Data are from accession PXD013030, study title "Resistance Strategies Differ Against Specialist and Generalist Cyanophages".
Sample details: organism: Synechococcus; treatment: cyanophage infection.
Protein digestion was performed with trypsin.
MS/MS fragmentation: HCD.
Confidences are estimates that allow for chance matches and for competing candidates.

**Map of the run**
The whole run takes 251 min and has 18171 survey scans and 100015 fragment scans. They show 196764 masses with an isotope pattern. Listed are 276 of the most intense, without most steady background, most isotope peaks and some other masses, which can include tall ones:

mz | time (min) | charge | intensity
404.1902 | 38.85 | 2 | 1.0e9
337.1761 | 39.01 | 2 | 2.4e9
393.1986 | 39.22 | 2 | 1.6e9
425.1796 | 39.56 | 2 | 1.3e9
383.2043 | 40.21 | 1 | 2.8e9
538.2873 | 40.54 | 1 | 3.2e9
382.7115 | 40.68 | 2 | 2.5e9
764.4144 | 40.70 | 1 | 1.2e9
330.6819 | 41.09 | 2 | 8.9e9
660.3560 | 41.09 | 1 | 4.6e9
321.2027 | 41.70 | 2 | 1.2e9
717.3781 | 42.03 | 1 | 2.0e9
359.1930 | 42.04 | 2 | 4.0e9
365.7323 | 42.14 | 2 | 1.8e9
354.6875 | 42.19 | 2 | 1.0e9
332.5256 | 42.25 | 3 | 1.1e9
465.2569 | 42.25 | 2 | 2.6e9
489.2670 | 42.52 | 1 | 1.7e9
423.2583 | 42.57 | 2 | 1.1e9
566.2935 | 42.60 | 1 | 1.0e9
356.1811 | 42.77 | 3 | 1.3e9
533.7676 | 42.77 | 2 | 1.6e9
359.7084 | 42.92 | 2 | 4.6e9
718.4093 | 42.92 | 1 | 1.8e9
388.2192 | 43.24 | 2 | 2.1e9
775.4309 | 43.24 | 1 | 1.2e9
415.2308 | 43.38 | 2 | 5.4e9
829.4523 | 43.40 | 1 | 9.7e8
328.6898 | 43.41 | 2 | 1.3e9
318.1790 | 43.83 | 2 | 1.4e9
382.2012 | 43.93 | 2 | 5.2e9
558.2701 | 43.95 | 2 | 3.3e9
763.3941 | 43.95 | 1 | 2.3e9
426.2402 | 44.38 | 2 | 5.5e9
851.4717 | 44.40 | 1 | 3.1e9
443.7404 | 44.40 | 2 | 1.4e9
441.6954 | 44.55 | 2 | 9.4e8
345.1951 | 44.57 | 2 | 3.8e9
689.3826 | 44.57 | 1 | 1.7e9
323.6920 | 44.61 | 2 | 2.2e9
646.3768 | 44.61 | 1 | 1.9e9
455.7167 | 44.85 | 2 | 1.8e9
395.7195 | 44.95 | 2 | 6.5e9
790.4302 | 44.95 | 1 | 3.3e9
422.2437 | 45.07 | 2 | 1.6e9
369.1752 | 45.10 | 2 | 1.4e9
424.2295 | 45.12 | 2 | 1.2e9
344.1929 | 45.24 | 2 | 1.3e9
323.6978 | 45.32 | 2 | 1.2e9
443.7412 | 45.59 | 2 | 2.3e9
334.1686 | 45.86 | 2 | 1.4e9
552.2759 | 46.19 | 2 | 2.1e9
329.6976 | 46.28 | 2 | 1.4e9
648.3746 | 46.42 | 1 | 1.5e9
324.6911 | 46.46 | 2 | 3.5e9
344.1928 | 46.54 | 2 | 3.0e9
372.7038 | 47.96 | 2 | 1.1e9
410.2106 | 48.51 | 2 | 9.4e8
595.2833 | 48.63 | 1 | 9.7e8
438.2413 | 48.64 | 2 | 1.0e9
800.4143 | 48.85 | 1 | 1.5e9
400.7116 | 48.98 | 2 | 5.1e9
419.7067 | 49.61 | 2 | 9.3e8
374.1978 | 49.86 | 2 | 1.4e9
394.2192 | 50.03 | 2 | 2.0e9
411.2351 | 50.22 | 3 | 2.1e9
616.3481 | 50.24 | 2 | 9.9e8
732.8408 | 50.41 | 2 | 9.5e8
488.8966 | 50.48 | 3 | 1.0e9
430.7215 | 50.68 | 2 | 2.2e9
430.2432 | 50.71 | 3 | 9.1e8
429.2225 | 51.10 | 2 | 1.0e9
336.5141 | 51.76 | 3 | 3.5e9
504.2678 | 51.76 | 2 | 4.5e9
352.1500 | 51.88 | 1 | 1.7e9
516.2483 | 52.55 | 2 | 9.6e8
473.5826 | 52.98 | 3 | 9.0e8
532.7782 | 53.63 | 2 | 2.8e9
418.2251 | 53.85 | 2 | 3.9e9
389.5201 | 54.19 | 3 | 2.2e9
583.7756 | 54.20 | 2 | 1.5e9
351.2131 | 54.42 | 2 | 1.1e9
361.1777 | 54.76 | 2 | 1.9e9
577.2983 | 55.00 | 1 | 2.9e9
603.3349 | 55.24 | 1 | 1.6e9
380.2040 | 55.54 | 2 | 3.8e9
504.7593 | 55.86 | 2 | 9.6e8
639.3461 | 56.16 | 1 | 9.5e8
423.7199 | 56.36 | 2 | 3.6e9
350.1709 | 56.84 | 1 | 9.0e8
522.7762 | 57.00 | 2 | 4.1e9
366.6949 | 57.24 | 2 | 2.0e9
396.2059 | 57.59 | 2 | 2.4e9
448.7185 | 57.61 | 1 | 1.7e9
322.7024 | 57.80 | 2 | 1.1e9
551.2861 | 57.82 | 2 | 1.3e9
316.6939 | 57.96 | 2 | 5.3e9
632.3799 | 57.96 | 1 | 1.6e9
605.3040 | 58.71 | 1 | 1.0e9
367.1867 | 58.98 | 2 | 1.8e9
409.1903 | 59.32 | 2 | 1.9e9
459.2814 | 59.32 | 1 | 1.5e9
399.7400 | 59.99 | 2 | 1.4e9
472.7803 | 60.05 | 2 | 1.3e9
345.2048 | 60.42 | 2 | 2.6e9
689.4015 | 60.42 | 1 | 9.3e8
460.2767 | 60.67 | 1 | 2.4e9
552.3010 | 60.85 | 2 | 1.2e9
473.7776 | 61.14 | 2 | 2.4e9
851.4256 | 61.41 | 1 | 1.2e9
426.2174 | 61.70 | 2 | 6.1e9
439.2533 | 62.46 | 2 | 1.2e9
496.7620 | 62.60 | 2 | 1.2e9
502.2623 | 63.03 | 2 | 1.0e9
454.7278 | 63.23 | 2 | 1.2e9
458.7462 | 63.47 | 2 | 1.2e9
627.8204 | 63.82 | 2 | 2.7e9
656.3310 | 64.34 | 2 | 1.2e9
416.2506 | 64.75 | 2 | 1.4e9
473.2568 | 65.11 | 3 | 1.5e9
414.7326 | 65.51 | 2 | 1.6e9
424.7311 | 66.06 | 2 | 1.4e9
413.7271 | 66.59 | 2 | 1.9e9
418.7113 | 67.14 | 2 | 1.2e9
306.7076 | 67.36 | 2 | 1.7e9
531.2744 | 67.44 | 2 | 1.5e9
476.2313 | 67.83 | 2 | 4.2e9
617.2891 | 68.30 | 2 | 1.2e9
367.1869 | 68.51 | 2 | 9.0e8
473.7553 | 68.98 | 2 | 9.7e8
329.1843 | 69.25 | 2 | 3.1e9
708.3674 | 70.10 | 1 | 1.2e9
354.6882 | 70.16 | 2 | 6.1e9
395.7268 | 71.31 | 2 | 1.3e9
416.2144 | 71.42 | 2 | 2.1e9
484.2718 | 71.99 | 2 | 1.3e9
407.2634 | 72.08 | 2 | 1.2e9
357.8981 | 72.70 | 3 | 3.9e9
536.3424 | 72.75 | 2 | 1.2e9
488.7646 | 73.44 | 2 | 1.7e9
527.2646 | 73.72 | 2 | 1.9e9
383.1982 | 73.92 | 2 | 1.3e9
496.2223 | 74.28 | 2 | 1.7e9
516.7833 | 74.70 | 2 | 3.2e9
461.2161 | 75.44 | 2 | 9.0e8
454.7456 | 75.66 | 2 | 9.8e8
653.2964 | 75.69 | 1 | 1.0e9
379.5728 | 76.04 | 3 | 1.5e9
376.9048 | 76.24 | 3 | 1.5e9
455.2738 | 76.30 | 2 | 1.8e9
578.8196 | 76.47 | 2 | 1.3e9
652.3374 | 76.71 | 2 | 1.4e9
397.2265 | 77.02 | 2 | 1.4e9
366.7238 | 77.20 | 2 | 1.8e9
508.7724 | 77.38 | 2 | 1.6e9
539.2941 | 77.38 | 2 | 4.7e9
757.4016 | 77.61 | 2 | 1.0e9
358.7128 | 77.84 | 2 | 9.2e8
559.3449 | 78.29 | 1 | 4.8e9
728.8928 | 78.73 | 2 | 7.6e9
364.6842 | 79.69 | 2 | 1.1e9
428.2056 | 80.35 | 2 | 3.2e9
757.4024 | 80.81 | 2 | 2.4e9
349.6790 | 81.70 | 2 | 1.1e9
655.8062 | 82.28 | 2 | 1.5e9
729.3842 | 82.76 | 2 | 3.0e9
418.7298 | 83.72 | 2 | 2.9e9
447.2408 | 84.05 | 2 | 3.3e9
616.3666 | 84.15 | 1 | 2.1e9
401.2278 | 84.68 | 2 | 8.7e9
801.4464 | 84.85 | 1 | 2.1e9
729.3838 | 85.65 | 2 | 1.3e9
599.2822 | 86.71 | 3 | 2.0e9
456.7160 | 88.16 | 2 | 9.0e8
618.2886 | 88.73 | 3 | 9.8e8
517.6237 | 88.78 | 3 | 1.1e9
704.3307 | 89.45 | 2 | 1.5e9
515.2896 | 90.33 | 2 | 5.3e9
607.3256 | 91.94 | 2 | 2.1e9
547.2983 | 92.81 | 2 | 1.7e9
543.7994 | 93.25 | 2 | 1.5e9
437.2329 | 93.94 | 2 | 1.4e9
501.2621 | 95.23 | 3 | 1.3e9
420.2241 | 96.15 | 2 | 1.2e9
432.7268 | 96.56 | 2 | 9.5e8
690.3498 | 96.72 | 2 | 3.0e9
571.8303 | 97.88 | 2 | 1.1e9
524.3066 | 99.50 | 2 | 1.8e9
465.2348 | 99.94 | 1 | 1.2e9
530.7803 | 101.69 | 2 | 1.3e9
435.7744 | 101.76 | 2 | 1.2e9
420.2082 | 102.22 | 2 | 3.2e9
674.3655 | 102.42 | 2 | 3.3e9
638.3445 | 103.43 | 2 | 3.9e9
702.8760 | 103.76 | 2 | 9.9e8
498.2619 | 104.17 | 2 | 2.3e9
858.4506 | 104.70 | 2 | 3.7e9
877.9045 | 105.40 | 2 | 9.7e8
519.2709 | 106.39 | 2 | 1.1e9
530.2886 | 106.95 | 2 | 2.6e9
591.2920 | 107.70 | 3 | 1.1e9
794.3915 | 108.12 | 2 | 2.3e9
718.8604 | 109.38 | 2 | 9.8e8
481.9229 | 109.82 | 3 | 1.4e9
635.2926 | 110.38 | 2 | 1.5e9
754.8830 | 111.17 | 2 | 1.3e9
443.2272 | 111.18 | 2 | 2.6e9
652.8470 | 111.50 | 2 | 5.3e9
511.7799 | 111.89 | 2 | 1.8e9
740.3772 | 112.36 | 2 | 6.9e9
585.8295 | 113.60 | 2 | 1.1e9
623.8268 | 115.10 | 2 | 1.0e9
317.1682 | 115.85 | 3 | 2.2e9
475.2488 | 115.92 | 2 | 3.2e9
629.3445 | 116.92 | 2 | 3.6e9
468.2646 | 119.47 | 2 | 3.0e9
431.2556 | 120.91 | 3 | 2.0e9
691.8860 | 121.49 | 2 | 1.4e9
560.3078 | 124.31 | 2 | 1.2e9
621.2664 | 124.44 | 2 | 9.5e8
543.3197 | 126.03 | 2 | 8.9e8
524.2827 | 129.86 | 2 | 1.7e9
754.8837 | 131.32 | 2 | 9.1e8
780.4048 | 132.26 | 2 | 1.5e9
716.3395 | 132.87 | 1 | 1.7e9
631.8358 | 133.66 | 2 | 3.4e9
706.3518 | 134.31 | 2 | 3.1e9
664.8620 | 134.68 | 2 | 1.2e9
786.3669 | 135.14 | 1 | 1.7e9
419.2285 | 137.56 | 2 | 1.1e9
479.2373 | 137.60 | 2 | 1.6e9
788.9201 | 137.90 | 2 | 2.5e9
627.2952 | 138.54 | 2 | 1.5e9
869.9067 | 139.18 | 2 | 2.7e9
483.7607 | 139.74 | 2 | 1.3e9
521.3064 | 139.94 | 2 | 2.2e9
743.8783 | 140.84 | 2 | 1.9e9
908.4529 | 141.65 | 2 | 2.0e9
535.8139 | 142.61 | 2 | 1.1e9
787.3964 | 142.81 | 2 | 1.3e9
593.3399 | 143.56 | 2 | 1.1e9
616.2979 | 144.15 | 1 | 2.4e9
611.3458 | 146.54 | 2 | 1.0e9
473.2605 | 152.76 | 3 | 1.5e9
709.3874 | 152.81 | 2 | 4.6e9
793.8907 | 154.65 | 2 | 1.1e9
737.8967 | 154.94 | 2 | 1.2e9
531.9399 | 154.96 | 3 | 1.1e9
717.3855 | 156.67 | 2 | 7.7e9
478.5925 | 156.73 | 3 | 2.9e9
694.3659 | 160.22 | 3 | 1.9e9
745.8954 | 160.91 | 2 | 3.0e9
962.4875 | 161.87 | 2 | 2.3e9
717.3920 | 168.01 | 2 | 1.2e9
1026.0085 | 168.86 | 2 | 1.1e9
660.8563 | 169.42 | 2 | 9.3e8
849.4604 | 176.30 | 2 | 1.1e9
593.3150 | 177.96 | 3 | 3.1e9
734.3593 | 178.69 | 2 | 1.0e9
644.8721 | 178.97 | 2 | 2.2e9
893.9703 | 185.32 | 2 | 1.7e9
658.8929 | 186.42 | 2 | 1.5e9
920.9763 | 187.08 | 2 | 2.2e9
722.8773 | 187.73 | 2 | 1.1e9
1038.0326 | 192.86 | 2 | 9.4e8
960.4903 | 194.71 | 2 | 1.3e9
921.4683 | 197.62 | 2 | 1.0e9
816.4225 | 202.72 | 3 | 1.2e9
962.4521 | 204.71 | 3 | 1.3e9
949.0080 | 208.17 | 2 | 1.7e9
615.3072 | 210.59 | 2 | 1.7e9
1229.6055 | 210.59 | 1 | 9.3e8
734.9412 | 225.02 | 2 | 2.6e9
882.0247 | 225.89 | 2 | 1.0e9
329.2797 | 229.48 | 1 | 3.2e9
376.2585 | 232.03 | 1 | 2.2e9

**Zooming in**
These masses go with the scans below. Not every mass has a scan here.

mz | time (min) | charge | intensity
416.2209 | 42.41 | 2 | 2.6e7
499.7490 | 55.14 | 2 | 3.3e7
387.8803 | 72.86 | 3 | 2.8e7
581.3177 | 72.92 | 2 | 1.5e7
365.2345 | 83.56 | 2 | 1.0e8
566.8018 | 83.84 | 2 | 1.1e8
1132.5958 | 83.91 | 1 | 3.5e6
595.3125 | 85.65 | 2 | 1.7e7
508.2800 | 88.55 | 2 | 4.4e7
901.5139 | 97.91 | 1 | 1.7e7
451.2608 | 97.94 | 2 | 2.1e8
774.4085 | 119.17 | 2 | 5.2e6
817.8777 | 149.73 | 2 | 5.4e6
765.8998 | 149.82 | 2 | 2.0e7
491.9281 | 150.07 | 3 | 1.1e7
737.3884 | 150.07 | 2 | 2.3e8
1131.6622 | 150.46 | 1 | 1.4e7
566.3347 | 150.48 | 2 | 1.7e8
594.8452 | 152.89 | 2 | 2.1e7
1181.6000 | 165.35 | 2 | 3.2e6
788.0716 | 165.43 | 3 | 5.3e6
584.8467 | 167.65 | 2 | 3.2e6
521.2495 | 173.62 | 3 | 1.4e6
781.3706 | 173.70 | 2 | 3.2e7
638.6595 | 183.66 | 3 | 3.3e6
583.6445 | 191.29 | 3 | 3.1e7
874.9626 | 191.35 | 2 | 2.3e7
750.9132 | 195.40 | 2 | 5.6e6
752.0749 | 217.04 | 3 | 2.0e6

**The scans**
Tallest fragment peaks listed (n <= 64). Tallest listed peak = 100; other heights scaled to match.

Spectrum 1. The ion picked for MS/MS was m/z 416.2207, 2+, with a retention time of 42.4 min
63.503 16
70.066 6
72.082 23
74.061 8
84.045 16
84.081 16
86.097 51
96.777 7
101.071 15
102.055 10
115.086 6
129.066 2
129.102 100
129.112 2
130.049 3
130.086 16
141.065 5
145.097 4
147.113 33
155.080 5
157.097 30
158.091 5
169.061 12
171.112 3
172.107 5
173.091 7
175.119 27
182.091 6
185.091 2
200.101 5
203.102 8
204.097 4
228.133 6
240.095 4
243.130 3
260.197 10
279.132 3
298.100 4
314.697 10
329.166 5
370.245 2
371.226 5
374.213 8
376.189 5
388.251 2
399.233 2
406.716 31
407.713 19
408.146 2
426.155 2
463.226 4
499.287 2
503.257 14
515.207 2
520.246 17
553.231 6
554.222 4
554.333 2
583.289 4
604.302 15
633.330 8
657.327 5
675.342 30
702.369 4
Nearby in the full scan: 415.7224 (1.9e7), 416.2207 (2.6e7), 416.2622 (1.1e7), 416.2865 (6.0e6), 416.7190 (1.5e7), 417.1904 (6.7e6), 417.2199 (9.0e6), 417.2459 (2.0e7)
Peak annotations: 175.119 y1; 374.213 y3; 503.257 y4; 604.302 y5; 675.342 y6; 157.097 b2; 228.133 b3; 657.327 b7; 158.091 y1-NH3; 243.130 y4-H2O++; 329.166 y6-H2O++; 129.102 a2; 407.713 p-NH3++; 145.097 int AT-CO; 155.080 int AT-H2O; 171.112 int VA; 172.107 int QA-CO; 173.091 int AT; 200.101 int QA; 72.082 imm V; 74.061 imm T; 84.045 imm E-H2O; 101.071 imm Q; 102.055 imm E; 129.112 imm R
Best candidate: GVATEQAR [98%]

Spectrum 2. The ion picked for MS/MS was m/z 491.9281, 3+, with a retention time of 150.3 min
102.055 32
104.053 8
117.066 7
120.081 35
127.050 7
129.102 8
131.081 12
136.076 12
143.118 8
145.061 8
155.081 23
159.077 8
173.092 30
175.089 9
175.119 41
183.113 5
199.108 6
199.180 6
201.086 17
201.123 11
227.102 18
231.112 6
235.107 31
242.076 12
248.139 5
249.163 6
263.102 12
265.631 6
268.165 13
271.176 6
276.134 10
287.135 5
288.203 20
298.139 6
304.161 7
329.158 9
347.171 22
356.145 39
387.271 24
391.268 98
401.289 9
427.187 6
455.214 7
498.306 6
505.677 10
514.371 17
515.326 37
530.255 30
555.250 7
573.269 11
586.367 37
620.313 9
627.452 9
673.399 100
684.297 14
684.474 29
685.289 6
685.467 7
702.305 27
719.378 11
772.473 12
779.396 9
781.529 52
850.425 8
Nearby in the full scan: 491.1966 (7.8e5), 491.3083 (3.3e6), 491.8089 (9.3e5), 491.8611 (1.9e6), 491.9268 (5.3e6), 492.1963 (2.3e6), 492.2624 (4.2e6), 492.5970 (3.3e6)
Peak annotations: 175.119 y1; 288.203 y2; 387.271 y3; 515.326 y4; 586.367 y5; 673.399 y6; 772.473 y7; 276.134 b2; 347.171 b3; 573.269 b5; 702.305 b6; 271.176 y2-NH3; 498.306 y4-NH3; 329.158 b3-H2O; 555.250 b5-H2O; 684.297 b6-H2O; 685.289 b6-NH3; 248.139 a2; 287.135 int SAQ; 298.139 int APE; 356.145 int PEE; 455.214 int PEEV; 102.055 imm E; 120.081 imm F
Best candidate: QFAPEEVSAQVLR [99%]

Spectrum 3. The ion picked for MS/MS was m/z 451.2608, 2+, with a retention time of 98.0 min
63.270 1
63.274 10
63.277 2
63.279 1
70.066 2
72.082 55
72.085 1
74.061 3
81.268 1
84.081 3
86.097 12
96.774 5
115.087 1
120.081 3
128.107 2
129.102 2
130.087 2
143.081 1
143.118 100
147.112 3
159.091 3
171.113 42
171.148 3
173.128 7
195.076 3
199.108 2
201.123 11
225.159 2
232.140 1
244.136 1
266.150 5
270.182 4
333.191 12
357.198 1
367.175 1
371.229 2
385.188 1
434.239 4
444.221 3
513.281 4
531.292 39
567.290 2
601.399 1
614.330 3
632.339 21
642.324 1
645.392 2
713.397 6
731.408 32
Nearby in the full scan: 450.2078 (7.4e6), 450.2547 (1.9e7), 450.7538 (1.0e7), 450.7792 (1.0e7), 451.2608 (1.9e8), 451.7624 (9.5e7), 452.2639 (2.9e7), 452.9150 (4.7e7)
Peak annotations: 147.112 y1; 333.191 y2; 434.239 y3; 531.292 y4; 266.150 y4++; 632.339 y5; 731.408 y6; 171.113 b2; 270.182 b3; 371.229 b4; 129.102 y1-H2O; 130.087 y1-NH3; 513.281 y4-H2O; 614.330 y5-H2O; 713.397 y6-H2O; 357.198 y6-H2O++; 143.118 a2; 173.128 int VT-CO; 199.108 int TP; 201.123 int VT; 367.175 int PTW-H2O; 385.188 int PTW; 70.066 imm P; 72.082 imm V; 74.061 imm T; 84.081 imm K-NH3; 159.091 imm W
Best candidate: AVVTPTWK [99%]

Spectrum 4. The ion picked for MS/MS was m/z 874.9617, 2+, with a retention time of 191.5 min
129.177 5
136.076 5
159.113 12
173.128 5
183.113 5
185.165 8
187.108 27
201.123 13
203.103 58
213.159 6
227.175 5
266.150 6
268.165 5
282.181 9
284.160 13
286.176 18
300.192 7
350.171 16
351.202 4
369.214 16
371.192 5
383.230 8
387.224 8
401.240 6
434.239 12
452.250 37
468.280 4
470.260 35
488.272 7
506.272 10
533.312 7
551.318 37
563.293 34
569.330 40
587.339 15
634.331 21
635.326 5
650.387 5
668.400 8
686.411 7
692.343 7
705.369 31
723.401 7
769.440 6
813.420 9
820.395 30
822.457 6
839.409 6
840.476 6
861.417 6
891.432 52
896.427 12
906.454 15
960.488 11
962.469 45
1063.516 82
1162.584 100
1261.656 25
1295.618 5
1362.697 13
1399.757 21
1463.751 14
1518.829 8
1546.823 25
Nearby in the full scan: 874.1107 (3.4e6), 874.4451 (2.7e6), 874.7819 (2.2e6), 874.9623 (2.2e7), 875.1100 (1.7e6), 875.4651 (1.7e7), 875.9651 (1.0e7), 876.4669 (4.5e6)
Peak annotations: 203.103 y2; 350.171 y3; 506.272 y4; 563.293 y5; 634.331 y6; 705.369 y7; 820.395 y8; 891.432 y9; 962.469 y10; 1063.516 y11; 1162.584 y12; 1261.656 y13; 1362.697 y14; 1463.751 y15; 187.108 b2; 286.176 b3; 387.224 b4; 488.272 b5; 587.339 b6; 686.411 b7; 1399.757 b15; 1546.823 b16; 268.165 b3-H2O; 369.214 b4-H2O; 470.260 b5-H2O; 569.330 b6-H2O; 668.400 b7-H2O; 769.440 b8-H2O; 840.476 b9-H2O; 159.113 a2; 1518.829 a16; 173.128 int VT-CO; 183.113 int VT-H2O; 201.123 int VT; 282.181 int VVT-H2O; 300.192 int VVT; 401.240 int VVTT
Best candidate: SVVTTVVTAADAAGRFPS [99%]

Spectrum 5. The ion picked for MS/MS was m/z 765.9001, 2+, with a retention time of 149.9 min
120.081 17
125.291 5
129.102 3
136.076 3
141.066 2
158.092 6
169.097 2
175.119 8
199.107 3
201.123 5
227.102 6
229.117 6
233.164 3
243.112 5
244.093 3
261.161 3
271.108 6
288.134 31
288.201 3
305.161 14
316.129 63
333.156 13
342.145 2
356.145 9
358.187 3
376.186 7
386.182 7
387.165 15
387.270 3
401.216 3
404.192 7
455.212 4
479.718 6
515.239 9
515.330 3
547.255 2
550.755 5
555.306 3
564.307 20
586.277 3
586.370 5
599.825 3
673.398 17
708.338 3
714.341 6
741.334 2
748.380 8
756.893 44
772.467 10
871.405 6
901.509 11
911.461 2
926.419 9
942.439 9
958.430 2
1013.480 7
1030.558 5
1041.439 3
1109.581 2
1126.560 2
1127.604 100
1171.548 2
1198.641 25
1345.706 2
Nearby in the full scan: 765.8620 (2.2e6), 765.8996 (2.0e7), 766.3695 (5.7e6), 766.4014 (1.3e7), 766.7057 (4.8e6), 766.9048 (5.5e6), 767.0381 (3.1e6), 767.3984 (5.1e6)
Compared with scan 2, this peptide measures about 57.02 Da heavier. The peaks in common include scan 2's y1, y2, y3, y4, y5, y6 and y7. Shifted by that mass: scan 2's b2 to 333.156, b3 to 404.192.
Peak annotations: 175.119 y1; 288.201 y2; 387.270 y3; 515.330 y4; 586.370 y5; 673.398 y6; 772.467 y7; 901.509 y8; 1030.558 y9; 1127.604 y10; 564.307 y10++; 1198.641 y11; 599.825 y11++; 1345.706 y12; 333.156 b2; 404.192 b3; 555.306 y10-H2O++; 316.129 b2-NH3; 386.182 b3-H2O; 387.165 b3-NH3; 158.092 a1; 305.161 a2; 756.893 p-H2O++; 169.097 int AP; 199.107 int PE-CO; 201.123 int EV-CO; 227.102 int PE; 229.117 int EV; 356.145 int PEE; 455.212 int PEEV; 120.081 imm F
Best candidate: [Carbamidomethyl]-QFAPEEVSAQVLR [60%] / something unlisted [40%]

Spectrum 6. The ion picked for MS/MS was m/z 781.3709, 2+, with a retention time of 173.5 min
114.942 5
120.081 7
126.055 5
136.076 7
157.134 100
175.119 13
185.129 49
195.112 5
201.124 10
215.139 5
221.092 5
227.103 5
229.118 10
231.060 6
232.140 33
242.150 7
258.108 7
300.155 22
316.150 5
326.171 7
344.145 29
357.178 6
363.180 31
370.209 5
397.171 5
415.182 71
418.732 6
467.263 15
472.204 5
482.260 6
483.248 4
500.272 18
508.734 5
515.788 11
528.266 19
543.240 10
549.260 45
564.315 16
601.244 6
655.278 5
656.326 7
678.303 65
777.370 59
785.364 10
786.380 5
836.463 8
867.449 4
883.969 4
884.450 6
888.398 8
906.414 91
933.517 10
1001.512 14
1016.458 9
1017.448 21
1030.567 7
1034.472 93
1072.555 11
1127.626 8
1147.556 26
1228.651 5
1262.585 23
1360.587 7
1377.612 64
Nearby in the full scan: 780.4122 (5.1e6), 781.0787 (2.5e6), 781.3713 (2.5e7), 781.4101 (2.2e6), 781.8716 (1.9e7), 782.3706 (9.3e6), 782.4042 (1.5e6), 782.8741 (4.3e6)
Peak annotations: 175.119 y1; 232.140 y2; 363.180 y3; 549.260 y4; 678.303 y5; 777.370 y6; 906.414 y7; 1034.472 y8; 1147.556 y9; 1262.585 y10; 1377.612 y11; 185.129 b2; 300.155 b3; 415.182 b4; 528.266 b5; 656.326 b6; 785.364 b7; 888.398 y7-H2O; 1016.458 y8-H2O; 1017.448 y8-NH3; 508.734 y8-H2O++; 1360.587 y11-NH3; 397.171 b4-H2O; 157.134 a2; 500.272 a5; 201.124 int ID-CO; 229.118 int ID; 231.060 int DD; 242.150 int LQ; 258.108 int QE; 344.145 int IDD; 357.178 int DLQ; 472.204 int DDLQ
Best candidate: AIDDLQEVEWMGR [99%]

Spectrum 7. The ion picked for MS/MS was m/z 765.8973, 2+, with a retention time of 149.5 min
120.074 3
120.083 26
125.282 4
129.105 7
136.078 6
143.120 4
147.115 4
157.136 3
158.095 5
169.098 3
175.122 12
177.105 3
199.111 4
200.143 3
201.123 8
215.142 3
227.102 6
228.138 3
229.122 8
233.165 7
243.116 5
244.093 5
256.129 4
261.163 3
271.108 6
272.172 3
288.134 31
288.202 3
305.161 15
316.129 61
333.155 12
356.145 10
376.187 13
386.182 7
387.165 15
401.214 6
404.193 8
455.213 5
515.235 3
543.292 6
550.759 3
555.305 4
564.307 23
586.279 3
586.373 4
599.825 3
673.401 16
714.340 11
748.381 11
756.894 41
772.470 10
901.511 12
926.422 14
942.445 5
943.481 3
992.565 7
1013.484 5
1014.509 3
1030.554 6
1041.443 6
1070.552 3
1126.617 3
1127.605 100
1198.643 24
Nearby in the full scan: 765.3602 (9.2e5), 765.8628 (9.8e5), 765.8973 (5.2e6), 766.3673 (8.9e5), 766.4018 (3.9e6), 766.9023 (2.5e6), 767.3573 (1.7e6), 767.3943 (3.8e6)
Peak annotations: nothing assigned
Best candidate: unknown

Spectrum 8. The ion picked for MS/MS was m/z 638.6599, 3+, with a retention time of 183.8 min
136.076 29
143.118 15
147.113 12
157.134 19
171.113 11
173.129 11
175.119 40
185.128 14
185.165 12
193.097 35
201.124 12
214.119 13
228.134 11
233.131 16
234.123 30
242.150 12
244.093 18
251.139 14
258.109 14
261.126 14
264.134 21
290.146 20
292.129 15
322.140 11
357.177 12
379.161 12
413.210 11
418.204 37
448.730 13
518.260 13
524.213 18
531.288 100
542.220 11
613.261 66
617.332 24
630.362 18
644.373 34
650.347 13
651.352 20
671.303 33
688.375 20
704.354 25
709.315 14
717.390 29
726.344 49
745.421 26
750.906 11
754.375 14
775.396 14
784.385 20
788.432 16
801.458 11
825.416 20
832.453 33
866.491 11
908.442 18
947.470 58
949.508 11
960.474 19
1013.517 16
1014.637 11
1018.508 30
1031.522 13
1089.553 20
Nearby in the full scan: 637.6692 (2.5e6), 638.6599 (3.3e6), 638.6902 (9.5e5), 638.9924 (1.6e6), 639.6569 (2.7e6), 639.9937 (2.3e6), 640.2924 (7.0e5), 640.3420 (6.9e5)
Peak annotations: 175.119 y1; 418.204 y3; 531.288 y4; 644.373 y5; 745.421 y6; 832.453 y7; 947.470 y8; 1018.508 y9; 1089.553 y10; 651.352 y12++; 292.129 b2; 379.161 b3; 542.220 b4; 613.261 b5; 726.344 b6; 825.416 b7; 524.213 b4-H2O; 193.097 a1; 264.134 a2; 143.118 int VA-CO; 157.134 int AL-CO; 171.113 int VA; 185.128 int AL; 228.134 int LN; 242.150 int VAA; 244.093 int NE; 258.109 int AAD; 322.140 int ASY; 357.177 int LNE; 136.076 imm Y
Best candidate: [Carbamidomethyl]-YASYALVAADSTILNER [70%] / something unlisted [30%]

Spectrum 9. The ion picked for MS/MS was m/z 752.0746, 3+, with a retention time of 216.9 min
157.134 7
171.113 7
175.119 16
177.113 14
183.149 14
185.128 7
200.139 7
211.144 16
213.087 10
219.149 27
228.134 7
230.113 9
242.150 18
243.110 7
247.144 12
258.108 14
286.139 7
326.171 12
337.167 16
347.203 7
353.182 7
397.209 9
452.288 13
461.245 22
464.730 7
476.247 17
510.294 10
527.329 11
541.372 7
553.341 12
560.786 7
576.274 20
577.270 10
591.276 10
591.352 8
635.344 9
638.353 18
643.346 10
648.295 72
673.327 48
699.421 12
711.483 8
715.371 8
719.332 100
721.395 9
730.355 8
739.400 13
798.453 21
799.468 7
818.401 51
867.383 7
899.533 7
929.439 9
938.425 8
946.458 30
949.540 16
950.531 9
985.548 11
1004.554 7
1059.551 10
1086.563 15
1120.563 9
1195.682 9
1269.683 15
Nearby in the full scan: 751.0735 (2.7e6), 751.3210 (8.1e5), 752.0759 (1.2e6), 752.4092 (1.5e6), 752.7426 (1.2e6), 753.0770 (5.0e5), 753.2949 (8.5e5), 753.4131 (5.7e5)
Peak annotations: 175.119 y1; 347.203 y3; 476.247 y4; 591.276 y5; 648.295 y6; 719.332 y7; 818.401 y8; 946.458 y9; 1059.551 y10; 1269.683 y12; 635.344 y12++; 247.144 b2; 643.346 b6; 1195.682 b11; 230.113 y4-NH3++; 929.439 y9-NH3; 464.730 y9-H2O++; 219.149 a2; 157.134 int LA-CO; 171.113 int VA; 183.149 int PL-CO; 185.128 int LA; 200.139 int QV-CO; 211.144 int PL; 213.087 int PD; 228.134 int QV; 242.150 int LQ; 326.171 int PDL; 397.209 int PDLA; 452.288 int PLLQ; 510.294 int PDLAL; 638.353 int PDLALQ
Best candidate: FVPDLALQTPLLQVAGDEATR [99%]

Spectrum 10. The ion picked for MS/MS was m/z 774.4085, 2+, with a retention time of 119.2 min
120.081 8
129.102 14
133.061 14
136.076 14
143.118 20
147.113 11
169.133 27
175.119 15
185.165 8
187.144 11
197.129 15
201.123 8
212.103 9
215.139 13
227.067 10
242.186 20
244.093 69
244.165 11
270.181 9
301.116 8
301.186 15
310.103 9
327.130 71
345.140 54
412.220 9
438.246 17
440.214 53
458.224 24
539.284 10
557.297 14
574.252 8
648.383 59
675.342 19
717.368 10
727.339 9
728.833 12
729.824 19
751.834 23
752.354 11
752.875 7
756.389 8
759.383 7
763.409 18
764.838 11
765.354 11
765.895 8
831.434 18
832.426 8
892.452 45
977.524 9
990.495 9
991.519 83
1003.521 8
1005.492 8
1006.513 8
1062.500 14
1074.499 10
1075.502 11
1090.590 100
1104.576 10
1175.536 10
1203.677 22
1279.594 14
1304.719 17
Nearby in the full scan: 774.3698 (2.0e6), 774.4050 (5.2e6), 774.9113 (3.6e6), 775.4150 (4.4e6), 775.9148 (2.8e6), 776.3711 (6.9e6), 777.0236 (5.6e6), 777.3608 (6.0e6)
Peak annotations: 147.113 y1; 244.165 y2; 301.186 y3; 438.246 y4; 648.383 y6; 763.409 y7; 892.452 y8; 991.519 y9; 1090.590 y10; 1203.677 y11; 1304.719 y12; 244.093 b2; 345.140 b3; 458.224 b4; 557.297 b5; 129.102 y1-H2O; 227.067 b2-NH3; 327.130 b3-H2O; 440.214 b4-H2O; 539.284 b5-H2O; 765.895 p-NH3++; 187.144 int TI-CO; 197.129 int TI-H2O; 215.139 int TI
Best candidate: DQTIVVEDPIHGPK [99%]

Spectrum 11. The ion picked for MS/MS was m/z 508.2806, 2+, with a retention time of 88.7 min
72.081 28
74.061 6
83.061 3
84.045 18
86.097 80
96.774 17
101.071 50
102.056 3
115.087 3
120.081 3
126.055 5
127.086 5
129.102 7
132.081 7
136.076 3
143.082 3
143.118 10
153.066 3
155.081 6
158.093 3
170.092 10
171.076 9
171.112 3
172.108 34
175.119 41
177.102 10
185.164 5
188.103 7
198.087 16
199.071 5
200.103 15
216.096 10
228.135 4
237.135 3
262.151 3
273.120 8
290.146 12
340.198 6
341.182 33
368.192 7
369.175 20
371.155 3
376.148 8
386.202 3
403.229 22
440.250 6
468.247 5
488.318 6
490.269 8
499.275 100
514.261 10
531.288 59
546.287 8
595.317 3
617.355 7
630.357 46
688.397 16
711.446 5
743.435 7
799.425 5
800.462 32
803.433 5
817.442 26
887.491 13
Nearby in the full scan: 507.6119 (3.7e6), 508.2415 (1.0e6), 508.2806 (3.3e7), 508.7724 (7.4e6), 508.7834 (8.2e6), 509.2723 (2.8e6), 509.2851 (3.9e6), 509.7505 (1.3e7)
Peak annotations: 175.119 y1; 290.146 y2; 403.229 y3; 531.288 y4; 630.357 y5; 743.435 y6; 800.462 y7; 887.491 y8; 216.096 b2; 273.120 b3; 386.202 b4; 158.093 y1-NH3; 514.261 y4-NH3; 198.087 b2-H2O; 199.071 b2-NH3; 368.192 b4-H2O; 369.175 b4-NH3; 468.247 b5-NH3; 595.317 b6-H2O; 101.071 a1; 188.103 a2; 499.275 p-H2O++; 143.118 int GL-CO; 171.112 int GL; 228.135 int VQ; 72.081 imm V; 84.045 imm Q-NH3; 86.097 imm L/I
Best candidate: QSGLVQIDR [99%]

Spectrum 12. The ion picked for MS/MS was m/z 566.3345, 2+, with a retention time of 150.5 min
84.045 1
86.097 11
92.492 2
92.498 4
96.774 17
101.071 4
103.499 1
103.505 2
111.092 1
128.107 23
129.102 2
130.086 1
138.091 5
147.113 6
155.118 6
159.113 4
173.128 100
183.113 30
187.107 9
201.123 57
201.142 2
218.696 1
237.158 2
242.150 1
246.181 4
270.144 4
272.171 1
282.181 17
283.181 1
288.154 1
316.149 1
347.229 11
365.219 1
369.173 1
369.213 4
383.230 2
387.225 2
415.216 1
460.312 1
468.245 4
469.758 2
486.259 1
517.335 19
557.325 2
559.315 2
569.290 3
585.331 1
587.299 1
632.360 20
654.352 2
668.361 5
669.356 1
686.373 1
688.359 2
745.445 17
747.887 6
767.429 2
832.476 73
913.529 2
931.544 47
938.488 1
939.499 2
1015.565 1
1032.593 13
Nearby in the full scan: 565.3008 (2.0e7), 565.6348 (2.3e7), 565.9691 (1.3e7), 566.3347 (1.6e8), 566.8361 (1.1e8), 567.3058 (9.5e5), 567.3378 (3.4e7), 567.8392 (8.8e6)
Peak annotations: 147.113 y1; 246.181 y2; 347.229 y3; 460.312 y4; 517.335 y5; 632.360 y6; 745.445 y7; 832.476 y8; 931.544 y9; 1032.593 y10; 201.123 b2; 387.225 b4; 129.102 y1-H2O; 130.086 y1-NH3; 913.529 y9-H2O; 1015.565 y10-NH3; 183.113 b2-H2O; 282.181 b3-H2O; 369.213 b4-H2O; 654.352 b7-H2O; 767.429 b8-H2O; 173.128 a2; 557.325 p-H2O++; 159.113 int VS-CO; 187.107 int VS; 270.144 int TVS-H2O; 288.154 int TVS; 316.149 int SLD; 415.216 int VSLD; 86.097 imm L/I
Best candidate: VTVSLDGLTVK [99%]

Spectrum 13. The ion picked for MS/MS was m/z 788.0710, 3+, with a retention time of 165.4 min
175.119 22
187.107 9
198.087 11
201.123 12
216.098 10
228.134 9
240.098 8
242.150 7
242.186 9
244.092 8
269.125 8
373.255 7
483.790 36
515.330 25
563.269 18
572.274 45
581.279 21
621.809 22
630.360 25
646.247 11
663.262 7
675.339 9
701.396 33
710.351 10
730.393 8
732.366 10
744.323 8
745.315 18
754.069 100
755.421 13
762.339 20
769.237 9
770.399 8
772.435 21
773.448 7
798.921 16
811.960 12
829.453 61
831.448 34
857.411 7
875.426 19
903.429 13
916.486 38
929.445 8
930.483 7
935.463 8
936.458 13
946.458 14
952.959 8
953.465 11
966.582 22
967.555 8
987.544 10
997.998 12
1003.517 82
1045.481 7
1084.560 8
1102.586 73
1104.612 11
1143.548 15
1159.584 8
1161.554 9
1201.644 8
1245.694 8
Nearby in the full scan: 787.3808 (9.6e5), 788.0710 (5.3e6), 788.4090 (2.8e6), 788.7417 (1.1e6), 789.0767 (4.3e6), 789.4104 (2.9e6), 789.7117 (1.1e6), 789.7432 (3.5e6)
Peak annotations: 175.119 y1; 373.255 y3; 515.330 y5; 630.360 y6; 701.396 y7; 772.435 y8; 829.453 y9; 916.486 y10; 1003.517 y11; 1102.586 y12; 1201.644 y13; 762.339 b6; 875.426 b7; 946.458 b8; 1161.554 b10; 646.247 b5-NH3; 745.315 b6-NH3; 857.411 b7-H2O; 929.445 b8-NH3; 1143.548 b10-H2O; 187.107 int VS; 198.087 int NT-H2O; 201.123 int TV; 216.098 int NT; 228.134 int QV; 242.150 int AAV; 244.092 int DQ
Best candidate: QYDQQVLANTVVSSGAADAAVVR [99%]

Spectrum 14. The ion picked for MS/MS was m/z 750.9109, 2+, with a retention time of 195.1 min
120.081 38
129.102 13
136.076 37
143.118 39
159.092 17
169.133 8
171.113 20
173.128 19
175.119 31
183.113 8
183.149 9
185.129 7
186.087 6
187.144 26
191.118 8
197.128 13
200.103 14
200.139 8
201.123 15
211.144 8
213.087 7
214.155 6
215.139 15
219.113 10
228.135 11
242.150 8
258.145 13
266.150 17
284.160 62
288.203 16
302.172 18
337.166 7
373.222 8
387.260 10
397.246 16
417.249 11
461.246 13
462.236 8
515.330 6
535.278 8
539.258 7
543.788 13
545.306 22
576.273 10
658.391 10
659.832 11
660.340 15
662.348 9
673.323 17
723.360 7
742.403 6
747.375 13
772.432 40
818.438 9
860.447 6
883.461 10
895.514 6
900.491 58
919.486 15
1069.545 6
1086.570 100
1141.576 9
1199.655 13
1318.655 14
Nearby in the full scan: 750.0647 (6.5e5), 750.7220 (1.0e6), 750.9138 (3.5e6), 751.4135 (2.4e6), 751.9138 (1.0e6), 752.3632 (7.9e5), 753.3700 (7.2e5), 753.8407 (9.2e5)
Peak annotations: 175.119 y1; 288.203 y2; 417.249 y3; 545.306 y4; 658.391 y5; 772.432 y6; 900.491 y7; 1086.570 y8; 543.788 y8++; 1199.655 y9; 201.123 b2; 302.172 b3; 883.461 y7-NH3; 1069.545 y8-NH3; 535.278 y8-NH3++; 183.113 b2-H2O; 284.160 b3-H2O; 397.246 b4-H2O; 173.128 a2; 742.403 p-NH3++; 187.144 int TI-CO; 197.128 int TI-H2O; 200.139 int NI-CO; 214.155 int IQ-CO; 215.139 int TI; 228.135 int NI; 242.150 int IQ; 159.092 imm W
Best candidate: LSTIWQNIQELR [99%]

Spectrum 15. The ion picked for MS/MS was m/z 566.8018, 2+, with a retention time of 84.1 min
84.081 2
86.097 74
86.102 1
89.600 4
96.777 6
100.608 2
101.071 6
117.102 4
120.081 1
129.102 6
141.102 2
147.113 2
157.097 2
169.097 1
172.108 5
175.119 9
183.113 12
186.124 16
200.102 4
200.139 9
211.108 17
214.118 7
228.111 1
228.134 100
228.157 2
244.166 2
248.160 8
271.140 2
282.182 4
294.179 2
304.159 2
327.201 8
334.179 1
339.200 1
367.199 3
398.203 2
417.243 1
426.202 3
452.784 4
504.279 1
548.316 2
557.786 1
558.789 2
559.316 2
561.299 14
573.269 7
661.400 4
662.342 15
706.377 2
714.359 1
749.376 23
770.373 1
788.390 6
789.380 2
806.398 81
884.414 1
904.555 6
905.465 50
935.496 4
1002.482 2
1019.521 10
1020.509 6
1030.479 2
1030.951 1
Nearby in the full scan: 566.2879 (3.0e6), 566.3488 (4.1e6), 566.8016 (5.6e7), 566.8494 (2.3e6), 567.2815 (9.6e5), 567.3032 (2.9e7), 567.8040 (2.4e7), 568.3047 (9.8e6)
Peak annotations: 175.119 y1; 304.159 y2; 417.243 y3; 504.279 y4; 561.299 y5; 662.342 y6; 749.376 y7; 806.398 y8; 905.465 y9; 1019.521 y10; 228.134 b2; 327.201 b3; 788.390 y8-H2O; 789.380 y8-NH3; 1002.482 y10-NH3; 211.108 b2-NH3; 367.199 b4-NH3; 200.139 a2; 557.786 p-H2O++; 129.102 int VG-CO; 157.097 int VG; 186.124 int NV-CO; 214.118 int NV; 271.140 int NVG; 86.097 imm L/I
Best candidate: INVGSTGSIER [99%]

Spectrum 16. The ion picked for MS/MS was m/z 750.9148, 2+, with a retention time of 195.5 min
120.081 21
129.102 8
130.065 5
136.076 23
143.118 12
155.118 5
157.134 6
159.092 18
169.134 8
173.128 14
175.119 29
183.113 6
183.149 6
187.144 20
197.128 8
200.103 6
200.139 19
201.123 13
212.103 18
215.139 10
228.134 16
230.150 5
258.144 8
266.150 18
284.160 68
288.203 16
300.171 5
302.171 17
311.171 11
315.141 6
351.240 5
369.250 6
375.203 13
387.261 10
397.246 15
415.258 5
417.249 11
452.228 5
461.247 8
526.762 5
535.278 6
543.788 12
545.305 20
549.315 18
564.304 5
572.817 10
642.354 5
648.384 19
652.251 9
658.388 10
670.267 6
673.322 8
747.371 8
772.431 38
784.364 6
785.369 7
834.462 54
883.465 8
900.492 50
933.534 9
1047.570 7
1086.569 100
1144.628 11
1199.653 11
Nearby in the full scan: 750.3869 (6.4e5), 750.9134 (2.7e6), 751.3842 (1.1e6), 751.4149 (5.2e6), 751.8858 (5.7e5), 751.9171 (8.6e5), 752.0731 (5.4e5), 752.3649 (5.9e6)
The same precursor as scan 14 and at about the same time. The peaks in common include that scan's y3, y4, y5, y6, y7, y8, y8++ and y9.
Peak annotations: 175.119 y1; 288.203 y2; 417.249 y3; 545.305 y4; 658.388 y5; 772.431 y6; 900.492 y7; 1086.569 y8; 543.788 y8++; 1199.653 y9; 201.123 b2; 302.171 b3; 415.258 b4; 883.465 y7-NH3; 535.278 y8-NH3++; 183.113 b2-H2O; 284.160 b3-H2O; 397.246 b4-H2O; 173.128 a2; 387.261 a4; 187.144 int TI-CO; 197.128 int TI-H2O; 200.139 int NI-CO; 215.139 int TI; 228.134 int NI; 300.171 int IW; 159.092 imm W
Best candidate: LSTIWQNIQELR [99%]

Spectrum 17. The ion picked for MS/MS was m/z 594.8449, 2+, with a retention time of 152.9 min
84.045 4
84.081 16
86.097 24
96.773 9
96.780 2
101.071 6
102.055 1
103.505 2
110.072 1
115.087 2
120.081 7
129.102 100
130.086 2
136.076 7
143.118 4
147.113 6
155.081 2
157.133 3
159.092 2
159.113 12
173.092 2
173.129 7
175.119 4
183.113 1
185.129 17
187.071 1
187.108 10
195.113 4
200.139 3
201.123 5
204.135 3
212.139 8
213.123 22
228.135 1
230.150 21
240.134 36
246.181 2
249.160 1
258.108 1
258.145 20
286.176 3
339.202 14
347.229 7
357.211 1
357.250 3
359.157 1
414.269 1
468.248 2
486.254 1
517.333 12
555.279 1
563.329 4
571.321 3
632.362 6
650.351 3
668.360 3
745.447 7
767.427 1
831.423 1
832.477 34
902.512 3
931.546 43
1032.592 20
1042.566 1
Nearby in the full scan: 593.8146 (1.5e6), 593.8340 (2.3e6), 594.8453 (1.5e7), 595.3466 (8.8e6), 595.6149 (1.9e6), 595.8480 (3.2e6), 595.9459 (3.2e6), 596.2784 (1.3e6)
Relative to scan 12, the neutral mass is about 57.02 Da heavier. Recurring here: scan 12's y2, y3, y5, y6, y7, y8, y9 and y10. Shifted by that mass: scan 12's b2 to 258.145.
Peak annotations: 147.113 y1; 246.181 y2; 347.229 y3; 517.333 y5; 632.362 y6; 745.447 y7; 832.477 y8; 931.546 y9; 1032.592 y10; 258.145 b2; 357.211 b3; 130.086 y1-NH3; 240.134 b2-H2O; 339.202 b3-H2O; 129.102 a1; 230.150 a2; 159.113 int VS-CO; 173.129 int TV-CO; 183.113 int TV-H2O; 187.108 int VS; 201.123 int TV; 84.081 imm K-NH3; 86.097 imm L/I
Best candidate: [Carbamidomethyl]-VTVSLDGLTVK [85%] / something unlisted [15%]

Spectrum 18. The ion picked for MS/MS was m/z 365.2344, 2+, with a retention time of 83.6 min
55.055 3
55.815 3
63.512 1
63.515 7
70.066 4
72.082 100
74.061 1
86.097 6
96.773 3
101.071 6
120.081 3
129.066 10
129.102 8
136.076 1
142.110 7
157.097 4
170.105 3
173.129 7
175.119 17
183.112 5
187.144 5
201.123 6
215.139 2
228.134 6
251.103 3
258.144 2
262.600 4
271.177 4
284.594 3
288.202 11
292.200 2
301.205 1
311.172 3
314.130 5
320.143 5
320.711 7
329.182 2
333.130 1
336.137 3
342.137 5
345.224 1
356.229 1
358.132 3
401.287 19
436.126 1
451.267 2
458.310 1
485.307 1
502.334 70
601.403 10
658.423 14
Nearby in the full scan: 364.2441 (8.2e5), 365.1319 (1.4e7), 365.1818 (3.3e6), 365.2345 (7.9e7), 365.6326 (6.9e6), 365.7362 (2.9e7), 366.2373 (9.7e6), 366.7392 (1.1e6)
Peak annotations: 175.119 y1; 288.202 y2; 401.287 y3; 502.334 y4; 601.403 y5; 301.205 y5++; 658.423 y6; 129.066 b2; 228.134 b3; 329.182 b4; 271.177 y2-NH3; 485.307 y4-NH3; 292.200 y5-H2O++; 320.711 y6-H2O++; 311.172 b4-H2O; 101.071 a2; 356.229 p-H2O++; 129.102 int GV-CO; 157.097 int GV; 173.129 int VT-CO; 183.112 int VT-H2O; 187.144 int TI-CO; 201.123 int VT; 215.139 int TI; 258.144 int GVT; 72.082 imm V; 74.061 imm T; 86.097 imm L/I
Best candidate: AGVTILR [99%]

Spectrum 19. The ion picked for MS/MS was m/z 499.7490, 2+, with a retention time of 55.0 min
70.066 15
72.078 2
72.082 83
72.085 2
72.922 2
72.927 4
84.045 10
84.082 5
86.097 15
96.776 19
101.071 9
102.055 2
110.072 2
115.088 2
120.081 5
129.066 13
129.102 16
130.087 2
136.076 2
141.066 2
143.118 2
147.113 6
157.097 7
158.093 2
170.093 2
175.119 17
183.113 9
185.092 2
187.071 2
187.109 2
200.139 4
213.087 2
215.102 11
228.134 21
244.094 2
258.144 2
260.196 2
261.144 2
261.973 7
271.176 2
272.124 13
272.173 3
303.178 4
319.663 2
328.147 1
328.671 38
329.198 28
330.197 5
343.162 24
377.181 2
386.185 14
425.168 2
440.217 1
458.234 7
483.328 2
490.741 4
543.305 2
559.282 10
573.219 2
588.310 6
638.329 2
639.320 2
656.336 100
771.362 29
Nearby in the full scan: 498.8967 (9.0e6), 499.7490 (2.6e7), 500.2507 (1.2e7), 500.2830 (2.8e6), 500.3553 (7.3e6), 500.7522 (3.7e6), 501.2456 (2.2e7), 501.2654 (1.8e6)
Peak annotations: 175.119 y1; 458.234 y4; 559.282 y5; 656.336 y6; 328.671 y6++; 771.362 y7; 386.185 y7++; 129.066 b2; 228.134 b3; 343.162 b4; 440.217 b5; 158.093 y1-NH3; 638.329 y6-H2O; 319.663 y6-H2O++; 377.181 y7-H2O++; 101.071 a2; 200.139 a3; 490.741 p-H2O++; 129.102 int GV-CO; 157.097 int GV; 185.092 int DP-CO; 187.109 int VD-CO; 213.087 int DP; 215.102 int VD; 272.124 int GVD; 70.066 imm P; 72.082 imm V; 84.045 imm E-H2O; 102.055 imm E
Best candidate: AGVDPTEPGR [99%]

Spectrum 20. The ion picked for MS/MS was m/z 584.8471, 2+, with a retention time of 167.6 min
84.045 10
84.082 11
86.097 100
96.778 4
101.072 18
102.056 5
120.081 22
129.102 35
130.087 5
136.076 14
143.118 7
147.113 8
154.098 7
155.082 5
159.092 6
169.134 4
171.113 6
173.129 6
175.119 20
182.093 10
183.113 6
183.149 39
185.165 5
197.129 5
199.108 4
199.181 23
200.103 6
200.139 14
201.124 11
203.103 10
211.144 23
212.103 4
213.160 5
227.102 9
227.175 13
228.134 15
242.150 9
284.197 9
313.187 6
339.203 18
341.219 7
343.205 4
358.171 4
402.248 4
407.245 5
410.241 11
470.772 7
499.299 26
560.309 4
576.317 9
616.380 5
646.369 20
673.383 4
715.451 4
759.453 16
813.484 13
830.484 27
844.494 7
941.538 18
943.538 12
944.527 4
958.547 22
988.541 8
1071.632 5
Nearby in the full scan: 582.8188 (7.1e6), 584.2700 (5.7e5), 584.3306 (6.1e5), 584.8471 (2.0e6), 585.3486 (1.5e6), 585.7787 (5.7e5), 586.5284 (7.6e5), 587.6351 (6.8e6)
Peak annotations: 175.119 y1; 402.248 y4; 499.299 y5; 646.369 y6; 759.453 y7; 830.484 y8; 958.547 y9; 1071.632 y10; 211.144 b2; 339.203 b3; 410.241 b4; 183.149 a2; 143.118 int GL-CO; 155.082 int PG; 171.113 int GL; 200.103 int QA; 212.103 int PGG; 228.134 int GGL; 242.150 int LQ; 313.187 int LQA; 84.045 imm Q-NH3; 86.097 imm L/I; 101.072 imm Q; 120.081 imm F
Best candidate: PLQALFPGGLR [99%]

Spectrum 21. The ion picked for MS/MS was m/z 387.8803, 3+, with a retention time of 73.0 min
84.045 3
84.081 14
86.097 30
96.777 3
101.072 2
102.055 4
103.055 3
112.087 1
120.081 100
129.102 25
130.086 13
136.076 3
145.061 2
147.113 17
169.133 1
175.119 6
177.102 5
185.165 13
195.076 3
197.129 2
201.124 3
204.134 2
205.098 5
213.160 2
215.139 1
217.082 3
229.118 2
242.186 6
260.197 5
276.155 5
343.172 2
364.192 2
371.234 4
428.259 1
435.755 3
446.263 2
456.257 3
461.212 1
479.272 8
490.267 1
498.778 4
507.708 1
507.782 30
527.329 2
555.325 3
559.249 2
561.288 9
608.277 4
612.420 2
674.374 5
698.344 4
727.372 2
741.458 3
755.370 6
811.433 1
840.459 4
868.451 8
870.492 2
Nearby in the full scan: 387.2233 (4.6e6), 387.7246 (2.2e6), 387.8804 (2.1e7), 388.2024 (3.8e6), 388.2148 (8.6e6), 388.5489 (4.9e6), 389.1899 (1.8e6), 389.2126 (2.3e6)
Peak annotations: 147.113 y1; 260.197 y2; 612.420 y5; 741.458 y6; 371.234 y6++; 435.755 y7++; 479.272 y8++; 507.782 y9++; 205.098 b2; 129.102 y1-H2O; 130.086 y1-NH3; 242.186 y2-H2O; 498.778 y9-H2O++; 177.102 a2; 145.061 int GS; 169.133 int PV-CO; 185.165 int VL-CO; 197.129 int PV; 213.160 int VL; 217.082 int SE; 84.045 imm E-H2O; 84.081 imm K-NH3; 86.097 imm L/I; 102.055 imm E; 112.087 imm R-NH3; 120.081 imm F
Best candidate: FGSEERPVLK [99%]

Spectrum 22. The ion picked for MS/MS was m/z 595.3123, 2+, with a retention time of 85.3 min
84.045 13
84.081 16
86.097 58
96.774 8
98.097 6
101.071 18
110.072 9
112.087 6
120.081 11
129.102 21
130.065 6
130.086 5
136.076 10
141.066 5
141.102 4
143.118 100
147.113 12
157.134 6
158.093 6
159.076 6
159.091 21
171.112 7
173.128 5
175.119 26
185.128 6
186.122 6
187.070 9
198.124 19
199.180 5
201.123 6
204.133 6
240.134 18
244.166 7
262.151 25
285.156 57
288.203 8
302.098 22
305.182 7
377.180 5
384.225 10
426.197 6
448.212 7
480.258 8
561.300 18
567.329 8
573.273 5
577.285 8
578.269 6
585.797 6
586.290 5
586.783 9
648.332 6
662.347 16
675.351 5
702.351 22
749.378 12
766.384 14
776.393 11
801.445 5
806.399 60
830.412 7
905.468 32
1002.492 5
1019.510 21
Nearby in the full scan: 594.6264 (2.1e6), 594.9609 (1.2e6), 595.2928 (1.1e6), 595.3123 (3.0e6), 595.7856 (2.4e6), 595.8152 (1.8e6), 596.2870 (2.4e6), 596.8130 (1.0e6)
Relative to scan 15, this peptide measures about 57.02 Da heavier. Recurring here: scan 15's y1, y5, y6, y7, y8, y9 and y10. Moved by the same mass: scan 15's b2 to 285.156, b3 to 384.225.
Peak annotations: 175.119 y1; 561.300 y5; 662.347 y6; 749.378 y7; 806.399 y8; 905.468 y9; 1019.510 y10; 171.112 b1; 285.156 b2; 384.225 b3; 158.093 y1-NH3; 1002.492 y10-NH3; 143.118 a1; 141.066 int TG-H2O; 159.076 int TG; 173.128 int SI-CO; 201.123 int SI; 84.045 imm E-H2O; 86.097 imm L/I; 112.087 imm R-NH3
Best candidate: [Carbamidomethyl]-INVGSTGSIER [85%] / something unlisted [15%]

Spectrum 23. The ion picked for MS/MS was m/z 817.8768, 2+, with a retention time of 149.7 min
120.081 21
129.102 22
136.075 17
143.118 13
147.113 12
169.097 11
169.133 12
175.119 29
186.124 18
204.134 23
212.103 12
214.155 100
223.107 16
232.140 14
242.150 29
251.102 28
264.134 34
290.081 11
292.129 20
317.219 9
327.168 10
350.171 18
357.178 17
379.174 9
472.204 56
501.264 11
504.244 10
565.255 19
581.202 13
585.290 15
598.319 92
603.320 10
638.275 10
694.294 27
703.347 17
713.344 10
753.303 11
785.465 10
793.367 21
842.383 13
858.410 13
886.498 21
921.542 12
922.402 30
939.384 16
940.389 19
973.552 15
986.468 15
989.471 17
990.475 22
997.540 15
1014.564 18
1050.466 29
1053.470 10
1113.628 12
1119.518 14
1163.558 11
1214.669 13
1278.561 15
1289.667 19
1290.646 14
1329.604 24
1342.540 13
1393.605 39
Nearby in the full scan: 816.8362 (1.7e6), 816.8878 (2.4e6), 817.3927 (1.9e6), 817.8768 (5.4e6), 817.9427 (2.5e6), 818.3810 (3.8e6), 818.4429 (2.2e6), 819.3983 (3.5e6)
Peak annotations: 175.119 y1; 232.140 y2; 379.174 y3; 565.255 y4; 694.294 y5; 793.367 y6; 922.402 y7; 1050.466 y8; 1163.558 y9; 1278.561 y10; 1393.605 y11; 242.150 b2; 357.178 b3; 472.204 b4; 585.290 b5; 713.344 b6; 842.383 b7; 858.410 y7-CH4SO; 986.468 y8-CH4SO; 1329.604 y11-CH4SO; 1053.470 b9-NH3; 214.155 a2
Best candidate: [Carbamidomethyl]-AIDDLQEVEWM[Oxidation]GR [70%] / something unlisted [30%]

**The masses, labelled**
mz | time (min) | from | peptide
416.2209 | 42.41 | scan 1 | GVATEQAR
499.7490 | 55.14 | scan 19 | AGVDPTEPGR
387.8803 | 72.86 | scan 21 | FGSEERPVLK
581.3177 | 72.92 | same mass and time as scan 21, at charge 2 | FGSEERPVLK
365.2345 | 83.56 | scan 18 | AGVTILR
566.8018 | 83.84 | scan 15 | INVGSTGSIER
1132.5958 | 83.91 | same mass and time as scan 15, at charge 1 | INVGSTGSIER
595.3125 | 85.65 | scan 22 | [Carbamidomethyl]-INVGSTGSIER
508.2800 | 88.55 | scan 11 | QSGLVQIDR
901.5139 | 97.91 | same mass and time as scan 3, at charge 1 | AVVTPTWK
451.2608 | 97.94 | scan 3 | AVVTPTWK
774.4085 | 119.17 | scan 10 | DQTIVVEDPIHGPK
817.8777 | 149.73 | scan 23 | [Carbamidomethyl]-AIDDLQEVEWM[Oxidation]GR (uncertain)
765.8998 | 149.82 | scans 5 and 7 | [Carbamidomethyl]-QFAPEEVSAQVLR (uncertain)
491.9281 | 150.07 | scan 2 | QFAPEEVSAQVLR
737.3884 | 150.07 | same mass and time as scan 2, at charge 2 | QFAPEEVSAQVLR
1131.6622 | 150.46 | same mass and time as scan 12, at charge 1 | VTVSLDGLTVK
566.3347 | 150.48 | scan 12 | VTVSLDGLTVK
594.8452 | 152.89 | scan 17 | [Carbamidomethyl]-VTVSLDGLTVK
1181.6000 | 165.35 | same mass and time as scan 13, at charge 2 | QYDQQVLANTVVSSGAADAAVVR
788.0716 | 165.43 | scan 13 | QYDQQVLANTVVSSGAADAAVVR
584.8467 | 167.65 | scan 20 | PLQALFPGGLR
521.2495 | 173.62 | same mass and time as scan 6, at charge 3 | AIDDLQEVEWMGR
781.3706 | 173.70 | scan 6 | AIDDLQEVEWMGR
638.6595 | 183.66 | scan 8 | [Carbamidomethyl]-YASYALVAADSTILNER (uncertain)
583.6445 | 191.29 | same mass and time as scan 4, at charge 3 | SVVTTVVTAADAAGRFPS
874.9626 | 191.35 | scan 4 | SVVTTVVTAADAAGRFPS
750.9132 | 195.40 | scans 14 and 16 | LSTIWQNIQELR
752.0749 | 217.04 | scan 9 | FVPDLALQTPLLQVAGDEATR